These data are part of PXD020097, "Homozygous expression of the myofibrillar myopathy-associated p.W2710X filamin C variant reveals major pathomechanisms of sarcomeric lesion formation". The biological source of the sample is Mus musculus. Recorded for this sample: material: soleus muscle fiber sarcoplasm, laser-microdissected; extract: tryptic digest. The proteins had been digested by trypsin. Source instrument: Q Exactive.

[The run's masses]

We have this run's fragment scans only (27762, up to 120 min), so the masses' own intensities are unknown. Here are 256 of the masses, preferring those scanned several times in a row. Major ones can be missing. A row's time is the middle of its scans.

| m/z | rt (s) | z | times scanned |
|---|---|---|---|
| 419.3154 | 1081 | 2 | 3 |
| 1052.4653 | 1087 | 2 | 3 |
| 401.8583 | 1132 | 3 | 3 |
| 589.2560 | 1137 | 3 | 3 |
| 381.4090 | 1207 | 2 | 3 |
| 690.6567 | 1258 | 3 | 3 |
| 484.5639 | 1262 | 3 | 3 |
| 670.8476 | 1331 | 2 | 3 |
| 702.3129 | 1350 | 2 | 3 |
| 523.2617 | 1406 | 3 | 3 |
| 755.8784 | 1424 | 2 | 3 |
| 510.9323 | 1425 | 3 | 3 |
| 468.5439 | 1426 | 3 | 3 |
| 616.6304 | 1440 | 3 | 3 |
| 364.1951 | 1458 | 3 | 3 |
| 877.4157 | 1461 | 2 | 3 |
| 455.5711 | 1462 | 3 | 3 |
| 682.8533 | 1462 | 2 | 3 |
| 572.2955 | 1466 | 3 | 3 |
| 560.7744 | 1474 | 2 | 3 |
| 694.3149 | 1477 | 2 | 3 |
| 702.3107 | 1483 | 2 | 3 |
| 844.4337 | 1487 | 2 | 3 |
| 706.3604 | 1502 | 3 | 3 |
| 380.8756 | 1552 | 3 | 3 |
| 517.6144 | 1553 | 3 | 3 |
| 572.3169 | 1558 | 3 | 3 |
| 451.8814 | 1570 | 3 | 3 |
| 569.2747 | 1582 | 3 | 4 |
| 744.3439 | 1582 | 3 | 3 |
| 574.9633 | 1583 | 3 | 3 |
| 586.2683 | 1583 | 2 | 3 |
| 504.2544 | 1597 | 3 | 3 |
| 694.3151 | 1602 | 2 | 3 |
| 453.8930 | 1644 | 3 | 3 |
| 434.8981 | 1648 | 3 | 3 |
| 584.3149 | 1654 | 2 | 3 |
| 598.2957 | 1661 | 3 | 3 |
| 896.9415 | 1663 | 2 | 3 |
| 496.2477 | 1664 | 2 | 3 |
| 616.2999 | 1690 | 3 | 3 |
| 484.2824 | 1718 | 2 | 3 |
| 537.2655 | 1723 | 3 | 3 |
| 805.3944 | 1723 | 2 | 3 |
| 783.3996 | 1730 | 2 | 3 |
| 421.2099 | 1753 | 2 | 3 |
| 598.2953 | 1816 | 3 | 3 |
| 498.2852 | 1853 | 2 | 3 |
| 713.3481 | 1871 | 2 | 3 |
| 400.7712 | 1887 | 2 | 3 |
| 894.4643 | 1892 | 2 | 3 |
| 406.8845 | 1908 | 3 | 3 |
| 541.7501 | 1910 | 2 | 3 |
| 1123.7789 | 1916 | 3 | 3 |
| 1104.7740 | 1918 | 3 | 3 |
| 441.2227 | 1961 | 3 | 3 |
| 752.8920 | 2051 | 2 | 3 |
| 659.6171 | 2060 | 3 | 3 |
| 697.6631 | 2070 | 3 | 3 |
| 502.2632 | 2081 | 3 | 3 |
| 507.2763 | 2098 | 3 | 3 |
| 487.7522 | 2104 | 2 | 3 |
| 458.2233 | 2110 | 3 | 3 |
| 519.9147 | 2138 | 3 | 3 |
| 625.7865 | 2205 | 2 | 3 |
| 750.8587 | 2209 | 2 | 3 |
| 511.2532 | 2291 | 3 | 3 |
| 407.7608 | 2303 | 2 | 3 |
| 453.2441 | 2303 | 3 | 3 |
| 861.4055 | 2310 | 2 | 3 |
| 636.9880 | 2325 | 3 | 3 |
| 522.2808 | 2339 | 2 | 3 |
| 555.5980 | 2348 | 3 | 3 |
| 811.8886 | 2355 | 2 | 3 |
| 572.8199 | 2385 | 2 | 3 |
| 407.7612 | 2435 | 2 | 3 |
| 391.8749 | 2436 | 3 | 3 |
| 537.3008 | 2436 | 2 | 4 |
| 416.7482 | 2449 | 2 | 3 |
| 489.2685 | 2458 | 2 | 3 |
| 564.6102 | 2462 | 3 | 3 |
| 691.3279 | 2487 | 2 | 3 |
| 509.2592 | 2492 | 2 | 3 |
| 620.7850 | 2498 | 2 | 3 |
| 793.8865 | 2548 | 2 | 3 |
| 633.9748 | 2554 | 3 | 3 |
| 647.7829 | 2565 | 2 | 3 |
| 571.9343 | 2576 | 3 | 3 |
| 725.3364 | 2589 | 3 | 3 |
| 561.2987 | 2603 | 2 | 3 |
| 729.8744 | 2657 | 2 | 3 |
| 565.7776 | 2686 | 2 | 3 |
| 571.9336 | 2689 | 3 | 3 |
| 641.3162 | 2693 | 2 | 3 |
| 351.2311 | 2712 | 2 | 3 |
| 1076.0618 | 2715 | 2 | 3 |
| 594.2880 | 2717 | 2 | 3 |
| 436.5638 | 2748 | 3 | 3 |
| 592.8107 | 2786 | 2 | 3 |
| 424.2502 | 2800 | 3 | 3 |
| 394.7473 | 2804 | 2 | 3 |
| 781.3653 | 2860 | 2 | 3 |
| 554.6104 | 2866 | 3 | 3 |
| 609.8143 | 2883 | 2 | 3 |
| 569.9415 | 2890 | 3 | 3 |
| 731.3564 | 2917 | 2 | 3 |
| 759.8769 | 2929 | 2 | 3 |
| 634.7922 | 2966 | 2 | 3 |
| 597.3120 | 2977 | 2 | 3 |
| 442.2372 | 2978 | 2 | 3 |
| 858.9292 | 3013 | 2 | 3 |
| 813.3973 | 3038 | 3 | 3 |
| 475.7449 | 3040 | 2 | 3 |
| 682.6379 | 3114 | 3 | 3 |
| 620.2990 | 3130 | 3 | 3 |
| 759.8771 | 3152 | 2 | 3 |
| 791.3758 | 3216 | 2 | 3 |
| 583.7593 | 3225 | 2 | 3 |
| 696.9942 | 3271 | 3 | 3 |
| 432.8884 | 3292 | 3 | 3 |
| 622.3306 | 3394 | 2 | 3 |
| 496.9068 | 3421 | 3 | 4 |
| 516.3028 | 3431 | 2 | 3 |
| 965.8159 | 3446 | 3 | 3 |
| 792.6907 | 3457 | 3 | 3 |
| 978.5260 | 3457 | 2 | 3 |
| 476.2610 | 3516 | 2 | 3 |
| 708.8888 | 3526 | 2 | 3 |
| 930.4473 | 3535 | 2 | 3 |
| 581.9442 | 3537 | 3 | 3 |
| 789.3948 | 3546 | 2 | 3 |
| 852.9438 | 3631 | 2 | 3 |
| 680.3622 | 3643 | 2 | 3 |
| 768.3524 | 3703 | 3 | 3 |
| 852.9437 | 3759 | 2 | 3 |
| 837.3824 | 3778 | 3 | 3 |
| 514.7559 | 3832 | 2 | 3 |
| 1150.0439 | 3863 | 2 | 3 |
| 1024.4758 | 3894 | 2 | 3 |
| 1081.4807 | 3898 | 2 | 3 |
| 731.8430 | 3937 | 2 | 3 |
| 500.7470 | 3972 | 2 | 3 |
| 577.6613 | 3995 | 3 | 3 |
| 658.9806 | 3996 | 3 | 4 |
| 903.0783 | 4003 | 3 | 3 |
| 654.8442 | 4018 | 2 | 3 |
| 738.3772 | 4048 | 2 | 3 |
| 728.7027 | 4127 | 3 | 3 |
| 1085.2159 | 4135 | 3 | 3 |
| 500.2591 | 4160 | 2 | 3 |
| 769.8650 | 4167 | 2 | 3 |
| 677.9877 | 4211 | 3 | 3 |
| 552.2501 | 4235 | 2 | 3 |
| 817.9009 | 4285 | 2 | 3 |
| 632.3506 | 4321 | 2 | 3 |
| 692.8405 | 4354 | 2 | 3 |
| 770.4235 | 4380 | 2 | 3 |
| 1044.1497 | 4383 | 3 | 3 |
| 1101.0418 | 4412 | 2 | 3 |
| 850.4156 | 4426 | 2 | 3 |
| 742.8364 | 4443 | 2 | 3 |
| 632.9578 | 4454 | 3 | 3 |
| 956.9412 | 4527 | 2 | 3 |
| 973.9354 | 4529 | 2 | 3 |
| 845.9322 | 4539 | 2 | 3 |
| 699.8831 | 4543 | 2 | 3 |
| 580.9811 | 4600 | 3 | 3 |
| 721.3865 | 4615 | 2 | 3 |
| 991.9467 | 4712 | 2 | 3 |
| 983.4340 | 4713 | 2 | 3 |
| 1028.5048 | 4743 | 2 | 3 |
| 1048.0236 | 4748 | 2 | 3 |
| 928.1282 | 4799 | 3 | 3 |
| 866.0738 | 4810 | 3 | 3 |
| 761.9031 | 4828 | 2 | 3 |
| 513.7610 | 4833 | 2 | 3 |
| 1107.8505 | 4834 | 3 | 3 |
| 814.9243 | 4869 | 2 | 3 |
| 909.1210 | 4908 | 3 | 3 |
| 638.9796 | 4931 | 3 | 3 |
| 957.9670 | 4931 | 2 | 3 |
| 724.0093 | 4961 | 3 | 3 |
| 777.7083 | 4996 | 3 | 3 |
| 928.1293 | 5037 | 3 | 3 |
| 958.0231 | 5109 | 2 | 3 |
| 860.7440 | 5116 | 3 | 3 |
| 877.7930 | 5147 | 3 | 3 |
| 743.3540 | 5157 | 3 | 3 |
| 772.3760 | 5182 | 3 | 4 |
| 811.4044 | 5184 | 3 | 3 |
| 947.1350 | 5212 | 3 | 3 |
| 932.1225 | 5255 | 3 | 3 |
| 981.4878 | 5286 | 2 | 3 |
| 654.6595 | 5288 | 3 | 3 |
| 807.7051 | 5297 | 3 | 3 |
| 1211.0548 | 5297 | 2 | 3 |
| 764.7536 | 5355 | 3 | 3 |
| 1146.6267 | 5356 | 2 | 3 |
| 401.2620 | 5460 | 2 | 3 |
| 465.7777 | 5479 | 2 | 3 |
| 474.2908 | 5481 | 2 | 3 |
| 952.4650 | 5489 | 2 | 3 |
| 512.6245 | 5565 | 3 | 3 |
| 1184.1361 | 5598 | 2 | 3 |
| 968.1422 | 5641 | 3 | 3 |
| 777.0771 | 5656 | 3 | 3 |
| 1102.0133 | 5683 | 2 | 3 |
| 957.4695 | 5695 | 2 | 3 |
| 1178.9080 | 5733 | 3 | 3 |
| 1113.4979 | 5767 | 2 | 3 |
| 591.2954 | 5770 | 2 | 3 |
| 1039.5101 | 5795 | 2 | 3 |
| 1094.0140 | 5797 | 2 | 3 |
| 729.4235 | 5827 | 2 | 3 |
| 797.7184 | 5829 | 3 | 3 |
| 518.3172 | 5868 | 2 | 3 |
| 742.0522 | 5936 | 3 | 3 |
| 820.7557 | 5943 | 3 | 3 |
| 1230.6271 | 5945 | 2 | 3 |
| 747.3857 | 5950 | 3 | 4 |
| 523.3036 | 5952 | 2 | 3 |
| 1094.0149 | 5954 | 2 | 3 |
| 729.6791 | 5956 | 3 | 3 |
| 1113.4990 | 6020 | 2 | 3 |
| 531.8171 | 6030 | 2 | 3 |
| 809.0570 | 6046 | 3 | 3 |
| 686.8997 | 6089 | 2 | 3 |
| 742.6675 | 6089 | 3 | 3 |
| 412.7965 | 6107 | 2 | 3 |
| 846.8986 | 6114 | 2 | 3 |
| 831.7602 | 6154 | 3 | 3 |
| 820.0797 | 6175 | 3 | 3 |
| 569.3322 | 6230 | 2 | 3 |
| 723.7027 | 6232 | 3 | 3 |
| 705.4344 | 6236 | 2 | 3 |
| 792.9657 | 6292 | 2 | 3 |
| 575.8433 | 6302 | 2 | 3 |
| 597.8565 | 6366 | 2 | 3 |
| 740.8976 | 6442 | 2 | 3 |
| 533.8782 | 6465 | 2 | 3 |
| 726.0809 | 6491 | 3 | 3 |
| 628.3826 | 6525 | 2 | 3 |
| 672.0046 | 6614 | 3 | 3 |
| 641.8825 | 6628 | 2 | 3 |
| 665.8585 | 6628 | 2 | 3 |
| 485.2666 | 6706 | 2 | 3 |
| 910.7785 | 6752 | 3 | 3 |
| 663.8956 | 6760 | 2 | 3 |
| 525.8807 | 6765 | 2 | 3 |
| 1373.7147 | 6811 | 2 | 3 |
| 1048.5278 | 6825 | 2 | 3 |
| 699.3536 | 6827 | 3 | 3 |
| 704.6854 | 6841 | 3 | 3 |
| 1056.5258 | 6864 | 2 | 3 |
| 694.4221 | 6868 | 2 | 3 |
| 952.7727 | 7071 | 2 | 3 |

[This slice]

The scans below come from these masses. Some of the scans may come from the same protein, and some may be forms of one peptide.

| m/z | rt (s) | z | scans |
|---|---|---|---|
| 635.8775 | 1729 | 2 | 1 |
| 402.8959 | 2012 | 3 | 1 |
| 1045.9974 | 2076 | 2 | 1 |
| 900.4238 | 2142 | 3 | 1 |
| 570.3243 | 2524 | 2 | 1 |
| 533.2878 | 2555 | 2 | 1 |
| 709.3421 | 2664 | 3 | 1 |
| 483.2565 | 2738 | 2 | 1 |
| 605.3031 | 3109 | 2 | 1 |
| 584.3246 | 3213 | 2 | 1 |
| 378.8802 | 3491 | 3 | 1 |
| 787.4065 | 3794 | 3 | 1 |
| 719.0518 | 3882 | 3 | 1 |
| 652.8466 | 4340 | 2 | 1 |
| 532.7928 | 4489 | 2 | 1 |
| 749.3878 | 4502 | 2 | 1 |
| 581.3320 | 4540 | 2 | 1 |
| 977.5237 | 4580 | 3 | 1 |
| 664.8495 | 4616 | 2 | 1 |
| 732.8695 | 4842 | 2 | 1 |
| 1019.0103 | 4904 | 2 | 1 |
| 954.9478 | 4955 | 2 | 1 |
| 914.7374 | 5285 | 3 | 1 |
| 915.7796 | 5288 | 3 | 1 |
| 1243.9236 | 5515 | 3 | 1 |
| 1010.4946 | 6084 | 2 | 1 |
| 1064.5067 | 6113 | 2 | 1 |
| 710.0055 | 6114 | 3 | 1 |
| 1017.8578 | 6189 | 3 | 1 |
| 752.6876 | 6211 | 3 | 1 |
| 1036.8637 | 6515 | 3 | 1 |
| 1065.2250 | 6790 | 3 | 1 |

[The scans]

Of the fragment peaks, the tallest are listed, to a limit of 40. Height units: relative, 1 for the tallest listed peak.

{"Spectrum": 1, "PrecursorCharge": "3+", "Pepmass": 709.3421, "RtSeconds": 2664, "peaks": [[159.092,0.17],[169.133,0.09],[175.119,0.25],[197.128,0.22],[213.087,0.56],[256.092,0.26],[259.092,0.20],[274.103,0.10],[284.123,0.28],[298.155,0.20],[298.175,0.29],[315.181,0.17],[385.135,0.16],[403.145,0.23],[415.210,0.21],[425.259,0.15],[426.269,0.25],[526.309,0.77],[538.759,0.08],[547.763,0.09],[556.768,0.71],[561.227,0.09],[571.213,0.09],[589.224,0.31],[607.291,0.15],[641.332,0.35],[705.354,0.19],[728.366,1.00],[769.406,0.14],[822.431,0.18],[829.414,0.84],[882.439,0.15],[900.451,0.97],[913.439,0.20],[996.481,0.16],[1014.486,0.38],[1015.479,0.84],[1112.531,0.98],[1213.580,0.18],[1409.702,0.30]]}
ID: GSEEWKPVTPDATSDTHLR - very strong
From: Myomesin-3 (Myom3, A2ABU4)
Fragment matches: y6 (728.366), y10 (1112.531), y8 (900.451), y7 (829.414), y9 (1015.479), y4 (526.309), y10^2 (556.768), int. PD (213.087), b9 (1014.486), y5 (641.332), b5 (589.224), y13 (1409.702), int. PVT (298.175), int. PDA (284.123), b3-18 (256.092), y1 (175.119), int. KPVT (426.269), b4 (403.145), int. PV (197.128), y7^2 (415.210), int. EE (259.092), b8 (913.439), y13^2 (705.354), y11 (1213.580), int. WK (315.181), imm. W (159.092), b4-18 (385.135), b9-18 (996.481), y8-18 (882.439), y11^2 (607.291), y3 (425.259), y14^2 (769.406), b3 (274.103), b5-18 (571.213), b10-17^2 (547.763), a5 (561.227), int. PV-28 (169.133)

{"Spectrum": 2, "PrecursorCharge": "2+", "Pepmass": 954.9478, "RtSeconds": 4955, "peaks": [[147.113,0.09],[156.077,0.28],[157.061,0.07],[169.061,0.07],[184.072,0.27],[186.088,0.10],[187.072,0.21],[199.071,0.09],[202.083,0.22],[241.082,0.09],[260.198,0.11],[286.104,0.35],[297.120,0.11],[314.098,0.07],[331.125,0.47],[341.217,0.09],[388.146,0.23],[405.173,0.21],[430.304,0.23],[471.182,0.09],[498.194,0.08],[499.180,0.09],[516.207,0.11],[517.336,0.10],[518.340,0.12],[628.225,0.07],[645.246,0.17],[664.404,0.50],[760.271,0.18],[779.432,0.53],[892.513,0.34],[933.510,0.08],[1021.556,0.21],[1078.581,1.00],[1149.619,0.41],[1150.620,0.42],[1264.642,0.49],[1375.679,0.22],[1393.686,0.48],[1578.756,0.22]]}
ID: [+57.0215]-SGEGQEDAGELDFSGLLK - moderate
From: Myosin-binding protein C, slow-type (Mybpc1, Q6P6L5), if the peptide is right
Fragment matches: y10 (1078.581), y7 (779.432), y6 (664.404), y12 (1264.642), y13 (1393.686), b3 (331.125), y11 13C (1150.620), y11 (1149.619), y8 (892.513), b2-18 (184.072), y4 (430.304), b4 (388.146), y15 (1578.756), b2 (202.083), y13-18 (1375.679), y9 (1021.556), int. GE (187.072), b7 (760.271), b6 (645.246), y2 (260.198), b5 (516.207), int. GQ (186.088), y5 (517.336), b5-17 (499.180), y1 (147.113), b5-18 (498.194), int. GE-18 (169.061), b6-17 (628.225)

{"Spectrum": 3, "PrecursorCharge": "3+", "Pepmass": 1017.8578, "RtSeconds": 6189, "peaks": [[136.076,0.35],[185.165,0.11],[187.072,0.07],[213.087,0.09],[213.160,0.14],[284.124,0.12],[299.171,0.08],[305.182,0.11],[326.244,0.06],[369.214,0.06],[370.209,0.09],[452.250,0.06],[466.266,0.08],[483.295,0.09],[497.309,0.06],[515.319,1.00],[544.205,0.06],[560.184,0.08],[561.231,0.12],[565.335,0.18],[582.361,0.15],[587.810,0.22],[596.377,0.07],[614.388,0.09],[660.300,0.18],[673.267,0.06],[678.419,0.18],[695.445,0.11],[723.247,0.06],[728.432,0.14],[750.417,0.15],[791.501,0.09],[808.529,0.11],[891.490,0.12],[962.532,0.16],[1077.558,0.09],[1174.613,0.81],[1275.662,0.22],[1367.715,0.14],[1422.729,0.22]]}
ID: LVIANALIEDEGEYVFTPDAYNVPLSAK - very strong
From: Myosin-binding protein C, slow-type (Mybpc1, Q6P6L5)
Fragment matches: y5 (515.319), y11 (1174.613), imm. Y (136.076), y11^2 (587.810), y12 (1275.662), y13 (1422.729), int. PDAYNV (660.300), b7-17 (678.419), b6-17 (565.335), y9 (962.532), b6 (582.361), b13 (1367.715), b2 (213.160), y7 (728.432), y8 (891.490), int. PDAYN (561.231), int. PDA (284.124), y3 (305.182), b7 (695.445), b8 (808.529), a2 (185.165), int. IANA (370.209), y6 (614.388), y10 (1077.558), int. PD (213.087), b8-17 (791.501), int. IAN (299.171), y6-18 (596.377), int. EG (187.072), int. PLSA (369.214), y5-18 (497.309), b3 (326.244)

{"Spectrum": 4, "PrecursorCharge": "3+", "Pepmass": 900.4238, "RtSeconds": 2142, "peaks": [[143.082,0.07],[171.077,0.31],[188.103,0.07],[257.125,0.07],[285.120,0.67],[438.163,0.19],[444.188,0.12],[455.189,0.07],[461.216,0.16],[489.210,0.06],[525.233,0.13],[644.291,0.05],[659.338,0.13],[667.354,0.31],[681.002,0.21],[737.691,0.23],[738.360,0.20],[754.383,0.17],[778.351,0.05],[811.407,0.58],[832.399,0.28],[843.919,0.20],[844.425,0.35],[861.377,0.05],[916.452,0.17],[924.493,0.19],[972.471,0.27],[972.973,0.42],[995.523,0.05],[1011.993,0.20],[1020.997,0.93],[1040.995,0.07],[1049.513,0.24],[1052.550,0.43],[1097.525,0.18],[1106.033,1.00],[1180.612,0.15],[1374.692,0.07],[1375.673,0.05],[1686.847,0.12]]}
ID: GFP[+15.9949]GNP[+15.9949]GPP[+15.9949]GSP[+15.9949]GAAGHQGAIGSP[+15.9949]GPAGPR - very weak
From: Collagen alpha-1(III) chain (Col3a1, P08121), if the peptide is right
Fragment matches: y25^2 (1106.033), y23^2 (1020.997), int. P[+15.9949]GN (285.120), y9 (811.407), y12 (1052.550), y22^2 13C (972.973), y19^2 13C (844.425), y7 (667.354), int. P[+15.9949]G (171.077), y28^3 (832.399), y22^2 (972.471), y24^2 (1049.513), y19^2 (843.919), y23-18^2 (1011.993), y10 (924.493), y25-17^2 (1097.525), y8 (754.383), a5 (461.216), y13 (1180.612), int. P[+15.9949]GPP[+15.9949]GS (525.233), y14^2 (659.338), y19 (1686.847), int. QGA (257.125), y15 (1374.692), int. P[+15.9949]GNP[+15.9949]G (455.189), y24-17^2 (1040.995), int. AA (143.082), b5 (489.210), y11 (995.523)

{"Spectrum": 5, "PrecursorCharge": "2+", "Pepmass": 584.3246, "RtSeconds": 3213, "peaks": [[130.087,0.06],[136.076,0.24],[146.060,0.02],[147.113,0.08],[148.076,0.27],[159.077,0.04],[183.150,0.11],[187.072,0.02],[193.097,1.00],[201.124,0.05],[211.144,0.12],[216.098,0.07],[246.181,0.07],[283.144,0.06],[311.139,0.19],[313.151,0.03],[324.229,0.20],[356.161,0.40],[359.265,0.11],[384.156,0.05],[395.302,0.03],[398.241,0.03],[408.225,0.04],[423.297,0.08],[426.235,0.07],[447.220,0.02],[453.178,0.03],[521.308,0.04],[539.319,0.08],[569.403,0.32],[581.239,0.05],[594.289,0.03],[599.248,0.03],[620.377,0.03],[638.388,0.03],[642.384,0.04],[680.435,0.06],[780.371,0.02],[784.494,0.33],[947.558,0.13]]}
ID: [+57.0215]-YYSQPILVK - strong
From: Myosin-binding protein C, slow-type (Mybpc1, Q6P6L5)
Fragment matches: a1 (193.097), a2 (356.161), y7 (784.494), y5 (569.403), imm. Y (136.076), int. PIL (324.229), y8 (947.558), int. PI (211.144), int. PI-28 (183.150), y3 (359.265), y1 (147.113), int. PILV (423.297), y2 (246.181), int. SQPI (426.235), int. SQ (216.098), y6-17 (680.435), y1-17 (130.087), b4-18 (581.239), b2 (384.156), int. SQP (313.151), b3-18 (453.178), b4 (599.248)

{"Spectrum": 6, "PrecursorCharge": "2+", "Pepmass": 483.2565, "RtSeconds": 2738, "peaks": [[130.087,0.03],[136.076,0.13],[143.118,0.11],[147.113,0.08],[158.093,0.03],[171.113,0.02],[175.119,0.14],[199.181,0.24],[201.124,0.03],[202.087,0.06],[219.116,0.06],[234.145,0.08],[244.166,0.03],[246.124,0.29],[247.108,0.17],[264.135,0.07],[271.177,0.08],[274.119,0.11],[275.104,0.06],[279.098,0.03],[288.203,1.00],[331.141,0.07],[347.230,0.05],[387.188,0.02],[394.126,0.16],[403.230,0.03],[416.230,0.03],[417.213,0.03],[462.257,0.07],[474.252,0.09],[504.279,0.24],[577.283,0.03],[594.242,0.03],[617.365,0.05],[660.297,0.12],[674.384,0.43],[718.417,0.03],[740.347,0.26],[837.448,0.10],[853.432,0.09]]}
ID: QYGITDLR - very strong
From: Myosin-binding protein C, slow-type (Mybpc1, Q6P6L5)
Fragment matches: y2 (288.203), y6 (674.384), y4 (504.279), y1 (175.119), imm. Y (136.076), b6-18 (660.297), int. GI-28 (143.118), b2-18 (274.119), y7 (837.448), precursor-18^2 (474.252), y2-17 (271.177), a2 (264.135), b3-18 (331.141), b2-17 (275.104), y5 (617.365), y3 (403.230), y1-17 (158.093), int. GITD (387.188), int. GI (171.113)

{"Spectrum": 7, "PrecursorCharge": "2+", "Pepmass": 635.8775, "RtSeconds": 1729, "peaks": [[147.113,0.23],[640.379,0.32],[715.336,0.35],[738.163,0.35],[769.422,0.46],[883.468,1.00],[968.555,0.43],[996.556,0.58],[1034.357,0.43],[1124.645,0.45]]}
ID: [+57.0215]-LRAEIENIKK - weak; alternatively LRAE[+57.0215]IENIKK - very weak
The fragments leave the site open.
Fragment matches under the best match: b7 (883.468), b8 (996.556), b6 (769.422), b9 (1124.645), a8 (968.555), b5 (640.379), y1 (147.113)

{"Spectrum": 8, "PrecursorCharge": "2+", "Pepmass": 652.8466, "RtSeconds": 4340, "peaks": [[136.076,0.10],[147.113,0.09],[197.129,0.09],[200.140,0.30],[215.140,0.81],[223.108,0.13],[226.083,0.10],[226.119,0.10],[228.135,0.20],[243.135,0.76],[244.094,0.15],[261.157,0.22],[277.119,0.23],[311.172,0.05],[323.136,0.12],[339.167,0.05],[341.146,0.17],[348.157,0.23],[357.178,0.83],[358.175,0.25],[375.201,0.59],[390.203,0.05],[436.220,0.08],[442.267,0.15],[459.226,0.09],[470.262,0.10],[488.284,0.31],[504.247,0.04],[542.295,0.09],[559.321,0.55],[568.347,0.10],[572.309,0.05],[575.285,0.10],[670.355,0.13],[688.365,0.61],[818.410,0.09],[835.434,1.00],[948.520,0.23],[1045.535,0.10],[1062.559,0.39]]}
ID: LENK[+57.0215]M[+15.9949]EGIGLK - very weak
From: PRA1 family protein 3 (Arl6ip5, Q8R5J9), if the peptide is right
Fragment matches: b3 (357.178), a2 (215.140), b2 (243.135), y9 (1062.559), y8 (948.520), int. GIG (228.135), y9-17 (1045.535), b4 (542.295), y1 (147.113), b3-18 (339.167)

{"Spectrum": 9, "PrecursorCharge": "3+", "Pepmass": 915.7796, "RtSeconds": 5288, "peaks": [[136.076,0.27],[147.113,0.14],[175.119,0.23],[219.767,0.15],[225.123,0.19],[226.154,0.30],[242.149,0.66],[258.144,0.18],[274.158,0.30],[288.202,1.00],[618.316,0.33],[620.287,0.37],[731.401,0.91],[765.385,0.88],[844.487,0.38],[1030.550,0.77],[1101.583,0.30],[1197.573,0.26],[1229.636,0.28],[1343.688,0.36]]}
ID: LQMEAGLC[+57.0215]EEQLNQADALLQSDIR - strong
From: Plectin (Plec, Q9QXS1)
Fragment matches: y2 (288.202), y6 (731.401), y9 (1030.550), b2 (242.149), y7 (844.487), y12 (1343.688), y5 (618.316), y10 (1101.583), y11 (1229.636), y1 (175.119), b2-17 (225.123)

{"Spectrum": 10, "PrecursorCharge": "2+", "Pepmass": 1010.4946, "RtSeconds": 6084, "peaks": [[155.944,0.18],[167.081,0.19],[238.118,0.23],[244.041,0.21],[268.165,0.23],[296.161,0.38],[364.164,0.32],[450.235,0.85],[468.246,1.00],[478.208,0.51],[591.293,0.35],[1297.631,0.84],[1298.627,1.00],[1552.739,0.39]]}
ID: [-17.0265]-QALATPSAPYDFALLNC[+57.0215]GK - strong
From: Myomesin-3 (Myom3, A2ABU4)
Fragment matches: y11 13C (1298.627), b5 (468.246), b5-18 (450.235), y11 (1297.631), y4 (478.208), y14 (1552.739), b3 (296.161), y5 (591.293), y3 (364.164), a3 (268.165)

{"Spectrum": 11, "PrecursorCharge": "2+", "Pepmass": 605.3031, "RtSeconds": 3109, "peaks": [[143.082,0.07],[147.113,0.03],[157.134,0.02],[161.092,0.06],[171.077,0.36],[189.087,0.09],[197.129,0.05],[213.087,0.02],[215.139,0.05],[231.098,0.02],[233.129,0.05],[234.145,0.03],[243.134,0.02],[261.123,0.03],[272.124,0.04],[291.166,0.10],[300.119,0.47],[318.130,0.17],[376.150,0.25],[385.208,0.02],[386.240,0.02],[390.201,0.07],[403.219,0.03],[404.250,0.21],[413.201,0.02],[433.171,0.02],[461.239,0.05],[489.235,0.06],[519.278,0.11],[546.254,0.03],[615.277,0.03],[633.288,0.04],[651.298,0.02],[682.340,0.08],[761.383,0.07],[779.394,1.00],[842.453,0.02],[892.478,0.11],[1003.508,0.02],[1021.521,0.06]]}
ID: STEIPYDLGSK - very strong
From: Myomesin-3 (Myom3, A2ABU4)
Fragment matches: y7 (779.394), b3-18 (300.119), b2-18 (171.077), int. PYD (376.150), y4 (404.250), b3 (318.130), y5 (519.278), y8 (892.478), y3 (291.166), b2 (189.087), y6 (682.340), y7^2 (390.201), y7-18 (761.383), y9 (1021.521), int. IPYD (489.235), a2 (161.092), int. EI-28 (215.139), int. PY-28 (233.129), int. PYDLGS (633.288), int. PYDLG (546.254), y2 (234.145), int. PY (261.123), y1 (147.113), int. TE (231.098), int. TE-18 (213.087), b4-18 (413.201), y4-18 (386.240), y9-18 (1003.508), int. EI (243.134)

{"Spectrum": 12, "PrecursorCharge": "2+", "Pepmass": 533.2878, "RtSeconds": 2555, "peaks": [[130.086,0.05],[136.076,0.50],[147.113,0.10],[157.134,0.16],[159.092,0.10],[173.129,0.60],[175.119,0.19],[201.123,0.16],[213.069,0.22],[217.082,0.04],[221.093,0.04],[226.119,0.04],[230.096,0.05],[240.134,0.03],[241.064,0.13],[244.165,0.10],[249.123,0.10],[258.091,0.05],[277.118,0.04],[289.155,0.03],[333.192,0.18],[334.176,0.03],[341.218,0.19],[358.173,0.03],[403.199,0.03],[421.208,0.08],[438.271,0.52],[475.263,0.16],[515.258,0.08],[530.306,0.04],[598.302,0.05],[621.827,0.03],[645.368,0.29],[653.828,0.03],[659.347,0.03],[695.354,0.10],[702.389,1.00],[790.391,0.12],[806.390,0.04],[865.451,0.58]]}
ID: SLYGLGGSK[+27.9949]R - strong
From: Keratin, type II cytoskeletal 6A (KRT6A, P02538, Homo sapiens) (or a close relative), a common contaminant
Fragment matches: y7 (702.389), a2 (173.129), y8 (865.451), imm. Y (136.076), y6 (645.368), y1 (175.119), y4 (475.263), b2 (201.123), b4 (421.208), y5-17 (515.258), int. YG (221.093), int. LYG (334.176), b4-18 (403.199), int. GGSK[+27.9949] (358.173)

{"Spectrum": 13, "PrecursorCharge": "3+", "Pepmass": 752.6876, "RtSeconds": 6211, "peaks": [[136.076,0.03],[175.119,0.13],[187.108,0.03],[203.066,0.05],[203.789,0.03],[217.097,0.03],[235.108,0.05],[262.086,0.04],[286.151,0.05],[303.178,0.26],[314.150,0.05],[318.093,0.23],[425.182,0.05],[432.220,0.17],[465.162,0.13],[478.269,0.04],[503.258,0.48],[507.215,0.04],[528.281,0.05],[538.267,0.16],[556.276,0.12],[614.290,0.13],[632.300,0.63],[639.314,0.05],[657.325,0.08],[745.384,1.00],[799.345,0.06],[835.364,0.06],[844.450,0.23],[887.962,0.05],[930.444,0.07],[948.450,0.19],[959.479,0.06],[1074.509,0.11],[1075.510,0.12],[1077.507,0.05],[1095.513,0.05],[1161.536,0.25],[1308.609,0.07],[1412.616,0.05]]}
ID: EPFSLTC[+57.0215]LFSDDVLEAEQR - very strong
From: Myomesin-3 (Myom3, A2ABU4)
Fragment matches: y6 (745.384), y5 (632.300), y4 (503.258), y2 (303.178), y10 (1161.536), int. SDD (318.093), y7 (844.450), b8 (948.450), y3 (432.220), y5-18 (614.290), y1 (175.119), int. FSDD (465.162), y9 13C (1075.510), b5-18 (556.276), y9 (1074.509), b6-18 (657.325), b8-18 (930.444), y11 (1308.609), y8 (959.479), b7 (835.364), int. SD (203.066), b9 (1095.513), b12 (1412.616), b9-18 (1077.507), int. FS (235.108), y2-17 (286.151), int. TC[+57.0215] (262.086), int. FS-18 (217.097)

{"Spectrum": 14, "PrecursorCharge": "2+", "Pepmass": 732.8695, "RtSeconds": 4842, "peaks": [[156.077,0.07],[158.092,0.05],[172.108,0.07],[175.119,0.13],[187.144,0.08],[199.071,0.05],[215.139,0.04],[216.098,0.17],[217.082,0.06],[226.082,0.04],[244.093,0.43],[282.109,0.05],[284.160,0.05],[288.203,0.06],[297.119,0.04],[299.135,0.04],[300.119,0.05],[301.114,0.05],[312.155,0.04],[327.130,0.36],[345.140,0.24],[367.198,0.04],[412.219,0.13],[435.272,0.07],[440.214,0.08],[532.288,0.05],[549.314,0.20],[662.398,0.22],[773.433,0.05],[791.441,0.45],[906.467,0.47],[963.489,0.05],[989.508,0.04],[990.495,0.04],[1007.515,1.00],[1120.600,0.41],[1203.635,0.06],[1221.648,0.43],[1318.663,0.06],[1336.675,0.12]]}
ID: [+57.0215]-ADTLTDEINFLR - strong
From: Keratin, type II cytoskeletal 6A (KRT6A, P02538, Homo sapiens) (or a close relative), a common contaminant
Fragment matches: y8 (1007.515), y7 (906.467), y6 (791.441), b2 (244.093), y10 (1221.648), y9 (1120.600), b3-18 (327.130), b3 (345.140), y5 (662.398), y4 (549.314), a2 (216.098), y1 (175.119), y11 (1336.675), b4-18 (440.214), int. TL-28 (187.144), y3 (435.272), y11-18 (1318.663), y2 (288.203), y10-18 (1203.635), int. DT (217.082), int. DT-18 (199.071), y6-18 (773.433), y1-17 (158.092), y4-17 (532.288), b2-18 (226.082), y8-17 (990.495), int. TL (215.139), y8-18 (989.508)

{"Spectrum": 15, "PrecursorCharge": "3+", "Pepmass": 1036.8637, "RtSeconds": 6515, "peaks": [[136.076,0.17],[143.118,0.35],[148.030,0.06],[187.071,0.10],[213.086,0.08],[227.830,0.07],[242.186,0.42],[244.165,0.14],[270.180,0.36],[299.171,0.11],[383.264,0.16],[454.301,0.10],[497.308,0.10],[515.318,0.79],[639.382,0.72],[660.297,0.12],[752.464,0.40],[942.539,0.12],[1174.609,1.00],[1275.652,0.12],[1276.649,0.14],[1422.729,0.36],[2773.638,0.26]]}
ID: [+57.0215]-LVIANALIEDEGEYVFTPDAYNVPLSAK - weak
From: Myosin-binding protein C, slow-type (Mybpc1, Q6P6L5), if the peptide is right
Fragment matches: y11 (1174.609), y5 (515.318), b6 (639.382), a2 (242.186), b7 (752.464), y13 (1422.729), b2 (270.180), a1 (143.118), imm. Y (136.076), b3 (383.264), y12 13C (1276.649), y12 (1275.652), int. PDAYNV (660.297), int. IAN (299.171), y5-18 (497.308), b4 (454.301), int. EG (187.071), int. PD (213.086)

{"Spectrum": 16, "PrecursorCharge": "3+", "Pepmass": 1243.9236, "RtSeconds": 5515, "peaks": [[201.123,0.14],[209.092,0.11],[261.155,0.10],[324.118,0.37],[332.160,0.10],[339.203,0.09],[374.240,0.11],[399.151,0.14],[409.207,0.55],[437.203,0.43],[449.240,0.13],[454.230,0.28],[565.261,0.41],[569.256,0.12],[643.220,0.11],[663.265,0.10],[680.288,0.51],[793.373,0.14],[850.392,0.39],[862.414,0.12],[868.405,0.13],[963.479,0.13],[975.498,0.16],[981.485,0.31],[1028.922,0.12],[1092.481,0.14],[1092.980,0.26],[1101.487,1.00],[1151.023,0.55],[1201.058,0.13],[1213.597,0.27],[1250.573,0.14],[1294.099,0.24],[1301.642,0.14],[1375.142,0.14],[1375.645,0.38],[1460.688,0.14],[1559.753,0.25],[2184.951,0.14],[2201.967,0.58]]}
ID: EPDLQDLGIYSVVVPDADEDTSASHTLTEEELNK - strong
From: Myomesin-3 (Myom3, A2ABU4)
Fragment matches: y20^2 (1101.487), y20 (2201.967), y21^2 (1151.023), b6-18 (680.288), b4-18 (437.203), b5-18 (565.261), b8-18 (850.392), y25^2 13C (1375.645), b3-18 (324.118), b9 (981.485), int. PDLQ (454.230), y10 (1213.597), y20-17^2 (1092.980), y14 (1559.753), y8 (975.498), y25^2 (1375.142), int. PDAD (399.151), y20-17 (2184.951), b7-18 (793.373), y20-18^2 (1092.481), b9-18 (963.479), int. YSVV (449.240), b8 (868.405), int. PDLQD (569.256), y7 (862.414), y3 (374.240), b2-18 (209.092), int. PDADED (643.220), y2 (261.155)

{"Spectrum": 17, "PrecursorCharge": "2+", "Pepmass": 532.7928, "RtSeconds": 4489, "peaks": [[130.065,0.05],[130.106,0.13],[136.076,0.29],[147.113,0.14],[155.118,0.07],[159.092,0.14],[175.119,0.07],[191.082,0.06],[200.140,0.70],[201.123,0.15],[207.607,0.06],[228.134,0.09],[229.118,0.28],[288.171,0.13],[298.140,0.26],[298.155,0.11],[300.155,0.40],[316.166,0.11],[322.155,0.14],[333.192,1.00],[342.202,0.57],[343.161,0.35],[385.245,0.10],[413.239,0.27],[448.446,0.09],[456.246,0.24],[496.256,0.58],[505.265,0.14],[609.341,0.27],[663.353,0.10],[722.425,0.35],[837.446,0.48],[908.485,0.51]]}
ID: [+57.0215]-VADLLYWK - strong
From: Reticulon-2 (Rtn2, O70622)
Fragment matches: y2 (333.192), a2 (200.140), y3 (496.256), int. DLL (342.202), y7 (908.485), y6 (837.446), int. ADL (300.155), y5 (722.425), b3 (343.161), imm. Y (136.076), int. DL (229.118), y4 (609.341), int. ADLL (413.239), b4 (456.246), int. DL-28 (201.123), imm. W (159.092), int. DLLY (505.265), y1 (147.113), y2-17 (316.166), b2 (228.134)

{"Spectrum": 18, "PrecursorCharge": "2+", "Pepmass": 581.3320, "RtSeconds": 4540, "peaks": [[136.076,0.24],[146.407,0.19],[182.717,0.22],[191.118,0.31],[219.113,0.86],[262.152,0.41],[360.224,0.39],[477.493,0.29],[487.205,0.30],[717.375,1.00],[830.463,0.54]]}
ID: FALLDLEK[+27.9949]GK - very weak; alternatively FALLDLEKGK[+27.9949] - very weak
The fragments leave the site open.
From: Myomesin-3 (Myom3, A2ABU4), if the peptide is right
Fragment matches under the best match: y6 (717.375), b2 (219.113), y7 (830.463), y3 (360.224), a2 (191.118)

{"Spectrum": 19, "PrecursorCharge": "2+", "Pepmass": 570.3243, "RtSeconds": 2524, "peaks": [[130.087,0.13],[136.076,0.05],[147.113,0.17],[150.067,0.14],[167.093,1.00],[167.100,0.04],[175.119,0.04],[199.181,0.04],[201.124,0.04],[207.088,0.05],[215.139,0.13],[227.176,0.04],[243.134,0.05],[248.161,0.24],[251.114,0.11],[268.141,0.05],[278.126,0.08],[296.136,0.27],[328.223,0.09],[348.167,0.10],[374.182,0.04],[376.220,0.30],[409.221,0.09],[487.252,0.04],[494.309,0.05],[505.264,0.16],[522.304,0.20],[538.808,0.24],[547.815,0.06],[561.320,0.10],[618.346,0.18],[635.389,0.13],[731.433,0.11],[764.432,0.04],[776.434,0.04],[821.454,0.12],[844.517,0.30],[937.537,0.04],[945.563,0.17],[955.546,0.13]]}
ID: [+57.0215]-HTLIIEGATK - weak; alternatively H[+57.0215]TLIIEGATK - very weak
The fragments leave the site open.
From: Myosin-binding protein C, slow-type (Mybpc1, Q6P6L5)
Fragment matches under the best match: a1 (167.093), y8 (844.517), y4 (376.220), b2 (296.136), y2 (248.161), b4 (522.304), y6 (618.346), y9 (945.563), y1 (147.113), y5 (505.264), y1-17 (130.087), b5 (635.389), int. TL (215.139), b7 (821.454), y7 (731.433), precursor-18^2 (561.320), b3 (409.221), int. TLI (328.223), b2-18 (278.126), int. IE (243.134), a2 (268.141), a4 (494.309), int. LI-28 (199.181), b6 (764.432), y5-18 (487.252), int. LI (227.176)

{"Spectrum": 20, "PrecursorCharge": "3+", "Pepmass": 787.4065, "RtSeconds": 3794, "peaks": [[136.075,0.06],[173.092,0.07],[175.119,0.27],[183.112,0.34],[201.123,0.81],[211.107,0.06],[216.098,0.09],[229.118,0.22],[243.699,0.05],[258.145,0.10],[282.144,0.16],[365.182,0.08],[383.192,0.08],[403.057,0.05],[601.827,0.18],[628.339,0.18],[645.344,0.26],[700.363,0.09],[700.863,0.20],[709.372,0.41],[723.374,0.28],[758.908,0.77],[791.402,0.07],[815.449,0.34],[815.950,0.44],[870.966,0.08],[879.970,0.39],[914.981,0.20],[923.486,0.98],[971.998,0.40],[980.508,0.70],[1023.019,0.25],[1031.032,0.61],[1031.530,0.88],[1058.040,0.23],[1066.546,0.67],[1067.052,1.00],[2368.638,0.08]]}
ID: EVATNSELVQSGK[+27.9949]SEISELRR - moderate
From: Keratin, type I cytoskeletal 14 (KRT14, P02533, Homo sapiens) (or a close relative), a common contaminant, if the peptide is right
Fragment matches: y19^2 13C (1067.052), y16^2 (923.486), y18^2 13C (1031.530), a2 (201.123), y13^2 (758.908), y17^2 (980.508), y19^2 (1066.546), y18^2 (1031.032), y14^2 13C (815.950), y12^2 (709.372), y17-17^2 (971.998), y15^2 (879.970), y14^2 (815.449), y1 (175.119), y11^2 (645.344), y19-17^2 (1058.040), b2 (229.118), y16-17^2 (914.981), y12-17^2 (700.863), y10^2 (601.827), b3-18 (282.144), y12-18^2 (700.363), int. TN (216.098), y15-18^2 (870.966), b4-18 (383.192), int. AT (173.092), b2-18 (211.107)

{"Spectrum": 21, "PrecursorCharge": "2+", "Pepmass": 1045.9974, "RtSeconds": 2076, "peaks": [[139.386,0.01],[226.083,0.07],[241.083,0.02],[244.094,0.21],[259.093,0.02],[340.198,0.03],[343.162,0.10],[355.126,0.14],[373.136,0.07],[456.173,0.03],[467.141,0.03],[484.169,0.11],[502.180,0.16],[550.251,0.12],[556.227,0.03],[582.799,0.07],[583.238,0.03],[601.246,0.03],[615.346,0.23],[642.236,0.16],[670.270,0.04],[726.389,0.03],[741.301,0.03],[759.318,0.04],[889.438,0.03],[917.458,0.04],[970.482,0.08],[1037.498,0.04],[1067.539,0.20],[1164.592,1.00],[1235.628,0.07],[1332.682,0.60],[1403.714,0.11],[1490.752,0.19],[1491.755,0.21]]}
ID: EENEVSAPAPPPEEPNKEK - very strong
From: Myosin-binding protein C, slow-type (Mybpc1, Q6P6L5)
Fragment matches: y10 (1164.592), y12 (1332.682), y5 (615.346), y14 13C (1491.755), int. EN (244.094), y9 (1067.539), y14 (1490.752), b4 (502.180), b3-18 (355.126), int. PPPEE (550.251), b4-18 (484.169), y13 (1403.714), int. NEV (343.162), y8 (970.482), b3 (373.136), y11 (1235.628), int. EN-18 (226.083), y10^2 (582.799), b6-18 (670.270), b7 (759.318), b5 (601.246), b5-18 (583.238), b7-18 (741.301), int. PNK (340.198), b2 (259.093), b2-18 (241.083)

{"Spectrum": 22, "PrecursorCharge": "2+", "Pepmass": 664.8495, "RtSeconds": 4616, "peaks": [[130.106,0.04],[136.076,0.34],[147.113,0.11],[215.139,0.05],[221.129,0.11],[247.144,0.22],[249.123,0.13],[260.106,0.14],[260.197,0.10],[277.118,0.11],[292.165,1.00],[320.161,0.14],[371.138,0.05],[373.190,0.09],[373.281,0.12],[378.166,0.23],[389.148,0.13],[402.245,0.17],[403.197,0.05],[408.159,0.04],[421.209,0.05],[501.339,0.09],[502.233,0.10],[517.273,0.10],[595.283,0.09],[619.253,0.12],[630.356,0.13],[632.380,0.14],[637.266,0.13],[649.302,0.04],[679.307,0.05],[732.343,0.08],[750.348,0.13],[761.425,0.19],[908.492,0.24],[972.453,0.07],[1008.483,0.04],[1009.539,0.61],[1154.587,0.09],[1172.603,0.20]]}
ID: [+57.0215]-VYTFEMQIIK - moderate
From: Myosin-binding protein C, slow-type (Mybpc1, Q6P6L5), if the peptide is right
Fragment matches: a2 (292.165), y8 (1009.539), imm. Y (136.076), y7 (908.492), int. TFE (378.166), y9 (1172.603), y6 (761.425), y5 (632.380), int. MQ (260.106), b2 (320.161), int. TF (249.123), int. EMQ (389.148), y3 (373.281), y1 (147.113), int. TF-28 (221.129), int. FE (277.118), y2 (260.197), int. EMQI (502.233), y4 (501.339), y9-18 (1154.587), int. MQI (373.190), b3 (421.209), int. EMQ-18 (371.138), b3-18 (403.197), b5-18 (679.307), int. FEM (408.159)

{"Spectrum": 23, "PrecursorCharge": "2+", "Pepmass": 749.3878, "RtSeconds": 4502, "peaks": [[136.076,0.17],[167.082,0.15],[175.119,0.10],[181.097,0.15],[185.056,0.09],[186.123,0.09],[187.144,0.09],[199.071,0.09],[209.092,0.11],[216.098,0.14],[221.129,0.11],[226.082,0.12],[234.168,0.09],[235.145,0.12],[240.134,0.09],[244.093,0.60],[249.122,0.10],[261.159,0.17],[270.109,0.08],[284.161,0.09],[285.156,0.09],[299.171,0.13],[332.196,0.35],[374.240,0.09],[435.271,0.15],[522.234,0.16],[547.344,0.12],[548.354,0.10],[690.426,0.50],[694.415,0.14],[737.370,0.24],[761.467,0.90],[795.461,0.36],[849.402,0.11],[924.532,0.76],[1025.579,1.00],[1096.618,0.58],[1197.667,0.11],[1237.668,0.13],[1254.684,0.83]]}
ID: unknown

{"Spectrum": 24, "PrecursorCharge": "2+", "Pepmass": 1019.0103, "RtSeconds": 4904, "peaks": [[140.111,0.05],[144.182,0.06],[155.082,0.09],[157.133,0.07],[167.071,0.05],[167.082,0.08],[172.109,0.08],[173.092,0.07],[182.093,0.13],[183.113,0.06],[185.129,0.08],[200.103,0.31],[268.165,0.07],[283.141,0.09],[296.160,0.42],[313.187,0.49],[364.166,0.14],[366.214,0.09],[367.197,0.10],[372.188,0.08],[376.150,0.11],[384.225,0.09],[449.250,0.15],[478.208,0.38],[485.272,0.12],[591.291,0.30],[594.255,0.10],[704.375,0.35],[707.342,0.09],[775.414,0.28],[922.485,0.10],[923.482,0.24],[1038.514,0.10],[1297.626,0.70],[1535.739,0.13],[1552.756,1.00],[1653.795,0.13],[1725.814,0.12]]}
Against scan 10, the neutral mass is about 17.03 Da heavier. The peaks in common include scan 10's y3, y4, y5, y11 and y14. Moved by the same mass: scan 10's b3 to 313.187, b5 to 485.272.
ID: QALATPSAPYDFALLNC[+57.0215]GK - very strong
From: Myomesin-3 (Myom3, A2ABU4)
Fragment matches: y14 (1552.756), y11 (1297.626), b3 (313.187), b3-17 (296.160), y4 (478.208), y6 (704.375), b2 (200.103), y5 (591.291), y7 (775.414), y3 (364.166), b2-18 (182.093), y15 (1653.795), b5 (485.272), int. PYD (376.150), int. PYDFA (594.255), y8 (922.485), b4-17 (367.197), b4-18 (366.214), b4 (384.225), int. PYDFAL (707.342), int. AT-18 (155.082), int. AL (185.129), a2 (172.109), int. AT (173.092), int. AL-28 (157.133)

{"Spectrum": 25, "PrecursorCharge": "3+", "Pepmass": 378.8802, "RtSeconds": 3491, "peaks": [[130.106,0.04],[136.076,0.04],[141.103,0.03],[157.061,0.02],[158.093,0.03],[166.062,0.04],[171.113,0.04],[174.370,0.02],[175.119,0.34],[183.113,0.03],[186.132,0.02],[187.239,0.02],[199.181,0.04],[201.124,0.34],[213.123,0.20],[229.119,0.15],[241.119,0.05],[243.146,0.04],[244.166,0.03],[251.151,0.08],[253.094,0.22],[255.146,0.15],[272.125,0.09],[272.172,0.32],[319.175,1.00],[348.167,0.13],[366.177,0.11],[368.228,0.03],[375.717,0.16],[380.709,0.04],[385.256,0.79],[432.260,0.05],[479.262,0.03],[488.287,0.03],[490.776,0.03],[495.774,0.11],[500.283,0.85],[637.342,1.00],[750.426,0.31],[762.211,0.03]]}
ID: none found

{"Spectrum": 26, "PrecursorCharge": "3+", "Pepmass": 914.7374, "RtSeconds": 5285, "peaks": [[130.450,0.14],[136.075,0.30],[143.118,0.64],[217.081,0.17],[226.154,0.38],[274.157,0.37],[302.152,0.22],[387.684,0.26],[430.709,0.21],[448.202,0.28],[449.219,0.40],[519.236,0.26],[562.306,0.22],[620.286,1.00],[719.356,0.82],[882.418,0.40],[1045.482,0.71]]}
ID: [+57.0215]-IMFINNC[+57.0215]SLTDDSEYYVTAGDEK - weak
From: Myosin-binding protein C, slow-type (Mybpc1, Q6P6L5), if the peptide is right
Fragment matches: y6 (620.286), y7 (719.356), y9 (1045.482), a1 (143.118), b3 (449.219), y8 (882.418), a2 (274.157), imm. Y (136.075), y4 (448.202), y5 (519.236), b4 (562.306), b2 (302.152), int. TD (217.081)

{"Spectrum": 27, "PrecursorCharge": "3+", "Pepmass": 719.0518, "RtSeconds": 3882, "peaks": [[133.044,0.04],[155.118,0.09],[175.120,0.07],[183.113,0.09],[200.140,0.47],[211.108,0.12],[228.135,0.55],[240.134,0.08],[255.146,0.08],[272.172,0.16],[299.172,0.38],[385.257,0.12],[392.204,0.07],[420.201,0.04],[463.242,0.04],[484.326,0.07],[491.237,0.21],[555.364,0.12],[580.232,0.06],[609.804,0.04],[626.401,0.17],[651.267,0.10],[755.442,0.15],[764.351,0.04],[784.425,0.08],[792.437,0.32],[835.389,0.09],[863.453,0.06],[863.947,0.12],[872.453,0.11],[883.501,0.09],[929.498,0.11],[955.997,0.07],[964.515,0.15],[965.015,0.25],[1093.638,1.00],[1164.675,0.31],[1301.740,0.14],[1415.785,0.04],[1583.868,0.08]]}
ID: NLALC[+57.0215]PANHAPLQEAAVIPR - very strong
From: Junction plakoglobin (Jup, Q02257)
Fragment matches: y10 (1093.638), b2 (228.135), a2 (200.140), b3 (299.172), y15^2 (792.437), y11 (1164.675), y18^2 13C (965.015), int. PANHA (491.237), y6 (626.401), y2 (272.172), y7 (755.442), y18^2 (964.515), y12 (1301.740), b2-17 (211.108), y5 (555.364), y16-17^2 (863.947), y3 (385.257), y16^2 (872.453), y8 (883.501), y2-17 (255.146), y15 (1583.868), y1 (175.120), y18-17^2 (955.997), y4 (484.326), y16-18^2 (863.453), imm. C(cam) (133.044), y13 (1415.785), int. PANH (420.201)

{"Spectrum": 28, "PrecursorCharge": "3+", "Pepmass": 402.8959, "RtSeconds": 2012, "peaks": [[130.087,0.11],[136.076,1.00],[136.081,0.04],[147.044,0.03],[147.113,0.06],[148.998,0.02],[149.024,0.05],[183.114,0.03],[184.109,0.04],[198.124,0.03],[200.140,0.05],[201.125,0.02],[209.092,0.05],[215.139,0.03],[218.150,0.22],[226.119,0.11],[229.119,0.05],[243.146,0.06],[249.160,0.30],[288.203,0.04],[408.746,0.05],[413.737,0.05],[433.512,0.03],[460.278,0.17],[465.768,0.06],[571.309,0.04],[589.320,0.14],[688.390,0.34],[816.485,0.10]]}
ID: YLNKVELEAK - very strong
Fragment matches: imm. Y (136.076), y6 (688.390), a2 (249.160), y2 (218.150), y4 (460.278), y5 (589.320), y1-17 (130.087), y7 (816.485), y1 (147.113), int. NK (243.146), y8^2 (465.768), y2-18 (200.140), y7^2 (408.746), int. VE (229.119), y5-18 (571.309), y2-17 (201.125)

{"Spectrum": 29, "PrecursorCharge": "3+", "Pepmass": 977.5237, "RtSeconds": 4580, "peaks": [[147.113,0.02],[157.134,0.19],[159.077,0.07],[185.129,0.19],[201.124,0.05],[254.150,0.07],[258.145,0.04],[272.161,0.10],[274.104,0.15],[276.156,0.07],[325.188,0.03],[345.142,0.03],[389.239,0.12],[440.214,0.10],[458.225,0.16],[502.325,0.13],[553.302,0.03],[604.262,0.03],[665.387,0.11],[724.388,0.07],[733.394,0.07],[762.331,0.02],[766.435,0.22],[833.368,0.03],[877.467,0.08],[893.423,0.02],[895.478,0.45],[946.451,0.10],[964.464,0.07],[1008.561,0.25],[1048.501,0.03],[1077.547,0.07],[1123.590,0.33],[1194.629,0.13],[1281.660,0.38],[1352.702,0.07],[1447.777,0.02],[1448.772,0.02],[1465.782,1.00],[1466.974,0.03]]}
ID: no confident match

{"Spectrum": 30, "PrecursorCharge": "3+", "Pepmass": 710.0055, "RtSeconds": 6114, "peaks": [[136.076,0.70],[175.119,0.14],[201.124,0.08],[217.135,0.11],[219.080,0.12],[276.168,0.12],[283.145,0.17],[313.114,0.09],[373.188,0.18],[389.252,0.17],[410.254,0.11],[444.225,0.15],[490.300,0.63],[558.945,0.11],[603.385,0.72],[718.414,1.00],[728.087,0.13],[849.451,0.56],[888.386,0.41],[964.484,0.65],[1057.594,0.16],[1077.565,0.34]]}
ID: GDGTNPFQAYLDMDLTLTR - very strong
From: Reticulon-2 (Rtn2, O70622)
Fragment matches: y6 (718.414), y5 (603.385), imm. Y (136.076), y8 (964.484), y4 (490.300), y7 (849.451), b9 (888.386), y9 (1077.565), int. PFQ (373.188), y3 (389.252), int. PFQA (444.225), y1 (175.119), y2 (276.168), b4-18 (313.114)

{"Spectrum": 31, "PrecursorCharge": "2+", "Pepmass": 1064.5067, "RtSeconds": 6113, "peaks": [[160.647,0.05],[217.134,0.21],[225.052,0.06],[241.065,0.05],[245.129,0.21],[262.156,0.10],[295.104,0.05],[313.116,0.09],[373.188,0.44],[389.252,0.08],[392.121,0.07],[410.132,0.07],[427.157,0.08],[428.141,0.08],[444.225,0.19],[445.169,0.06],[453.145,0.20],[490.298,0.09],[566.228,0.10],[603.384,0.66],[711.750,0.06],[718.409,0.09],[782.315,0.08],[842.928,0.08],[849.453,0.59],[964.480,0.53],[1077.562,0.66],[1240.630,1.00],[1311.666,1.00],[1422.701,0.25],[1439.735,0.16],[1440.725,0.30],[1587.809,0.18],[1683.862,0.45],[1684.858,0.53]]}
Same neutral mass as scan 30, in a different charge state and at about the same time. Recurring here: scan 30's y3, y4, y5, y6, y7, y8 and y9.
ID: GDGTNPFQAYLDMDLTLTR - very strong
From: Reticulon-2 (Rtn2, O70622)
Fragment matches: y10 (1240.630), y11 (1311.666), y9 (1077.562), y5 (603.384), y7 (849.453), y8 (964.480), int. PFQ (373.188), y12-17 (1422.701), int. PF (245.129), int. PF-28 (217.134), int. PFQA (444.225), y12 (1439.735), b4-18 (313.116), y6 (718.409), y4 (490.298), b5-18 (427.157), y3 (389.252), b5-17 (428.141), b5 (445.169)

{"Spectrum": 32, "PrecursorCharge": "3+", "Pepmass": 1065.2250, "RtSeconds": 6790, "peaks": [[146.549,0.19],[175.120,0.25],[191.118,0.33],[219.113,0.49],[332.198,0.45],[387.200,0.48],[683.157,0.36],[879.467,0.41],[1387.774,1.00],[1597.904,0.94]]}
ID: AFLLIEDLTGSC[+57.0215]FEPLPQGLLLHELPDR - strong
From: Fat storage-inducing transmembrane protein 1 (Fitm1, Q91V79)
Fragment matches: y12 (1387.774), y14 (1597.904), b2 (219.113), y3 (387.200), b3 (332.198), y7 (879.467), a2 (191.118), y1 (175.120)

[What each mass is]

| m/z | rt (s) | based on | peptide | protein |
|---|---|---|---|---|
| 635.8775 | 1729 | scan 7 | [+57.0215]-LRAEIENIKK (uncertain) | - |
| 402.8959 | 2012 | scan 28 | YLNKVELEAK | - |
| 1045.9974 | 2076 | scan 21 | EENEVSAPAPPPEEPNKEK | Mybpc1 |
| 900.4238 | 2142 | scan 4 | GFP[+15.9949]GNP[+15.9949]GPP[+15.9949]GSP[+15.9949]GAAGHQGAIGSP[+15.9949]GPAGPR (only a guess) | Col3a1, if the peptide is right |
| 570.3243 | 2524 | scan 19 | [+57.0215]-HTLIIEGATK (site uncertain) | Mybpc1 |
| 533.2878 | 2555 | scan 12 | SLYGLGGSK[+27.9949]R | KRT6A of Homo sapiens (or a close relative), a contaminant |
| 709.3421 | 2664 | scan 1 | GSEEWKPVTPDATSDTHLR | Myom3 |
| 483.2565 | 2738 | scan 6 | QYGITDLR | Mybpc1 |
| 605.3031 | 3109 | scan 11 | STEIPYDLGSK | Myom3 |
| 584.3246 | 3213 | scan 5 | [+57.0215]-YYSQPILVK | Mybpc1 |
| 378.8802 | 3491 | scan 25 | unknown | - |
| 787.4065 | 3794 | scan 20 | EVATNSELVQSGK[+27.9949]SEISELRR (uncertain) | KRT14 of Homo sapiens (or a close relative), a contaminant, if the peptide is right |
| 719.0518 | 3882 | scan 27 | NLALC[+57.0215]PANHAPLQEAAVIPR | Jup |
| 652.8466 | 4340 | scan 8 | LENK[+57.0215]M[+15.9949]EGIGLK (only a guess) | Arl6ip5, if the peptide is right |
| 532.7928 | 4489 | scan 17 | [+57.0215]-VADLLYWK | Rtn2 |
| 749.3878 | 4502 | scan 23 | unknown | - |
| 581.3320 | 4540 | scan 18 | FALLDLEK[+27.9949]GK (only a guess) | Myom3, if the peptide is right |
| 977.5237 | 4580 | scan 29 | unknown | - |
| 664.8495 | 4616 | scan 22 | [+57.0215]-VYTFEMQIIK (uncertain) | Mybpc1, if the peptide is right |
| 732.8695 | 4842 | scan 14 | [+57.0215]-ADTLTDEINFLR | KRT6A of Homo sapiens (or a close relative), a contaminant |
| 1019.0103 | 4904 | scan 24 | QALATPSAPYDFALLNC[+57.0215]GK | Myom3 |
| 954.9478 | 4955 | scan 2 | [+57.0215]-SGEGQEDAGELDFSGLLK (uncertain) | Mybpc1, if the peptide is right |
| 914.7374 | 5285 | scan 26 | [+57.0215]-IMFINNC[+57.0215]SLTDDSEYYVTAGDEK (only a guess) | Mybpc1, if the peptide is right |
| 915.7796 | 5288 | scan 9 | LQMEAGLC[+57.0215]EEQLNQADALLQSDIR | Plec |
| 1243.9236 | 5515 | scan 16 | EPDLQDLGIYSVVVPDADEDTSASHTLTEEELNK | Myom3 |
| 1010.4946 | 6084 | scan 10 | [-17.0265]-QALATPSAPYDFALLNC[+57.0215]GK | Myom3 |
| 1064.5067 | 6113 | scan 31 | GDGTNPFQAYLDMDLTLTR | Rtn2 |
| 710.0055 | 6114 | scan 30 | GDGTNPFQAYLDMDLTLTR | Rtn2 |
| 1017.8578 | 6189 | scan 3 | LVIANALIEDEGEYVFTPDAYNVPLSAK | Mybpc1 |
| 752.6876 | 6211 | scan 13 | EPFSLTC[+57.0215]LFSDDVLEAEQR | Myom3 |
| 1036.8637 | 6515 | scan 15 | [+57.0215]-LVIANALIEDEGEYVFTPDAYNVPLSAK (only a guess) | Mybpc1, if the peptide is right |
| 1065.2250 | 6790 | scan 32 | AFLLIEDLTGSC[+57.0215]FEPLPQGLLLHELPDR | Fitm1 |

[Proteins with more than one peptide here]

- Scans 1, 10, 11, 13, 16 and 24: 5 peptides of Myomesin-3 (Myom3, A2ABU4). These scans cover residues 286-304, 477-487, 697-715, 846-864 and 962-995 of its 1439 residues. Scan 18 may belong here too.
- Scans 3, 5, 6, 19 and 21: 5 peptides of Myosin-binding protein C, slow-type (Mybpc1, Q6P6L5). These scans cover residues 8-26, 229-236, 399-408, 489-516 and 806-814 of its 1124 residues. Scans 2, 15, 22 and 26 may belong here too.
- Scans 12 and 14: 2 peptides of Keratin, type II cytoskeletal 6A (KRT6A, P02538, Homo sapiens), a common contaminant. These scans cover residues 60-69 and 288-299 of its 564 residues.
- Scans 17, 30 and 31: 2 peptides of Reticulon-2 (Rtn2, O70622). These scans cover residues 272-279 and 334-352 of its 471 residues.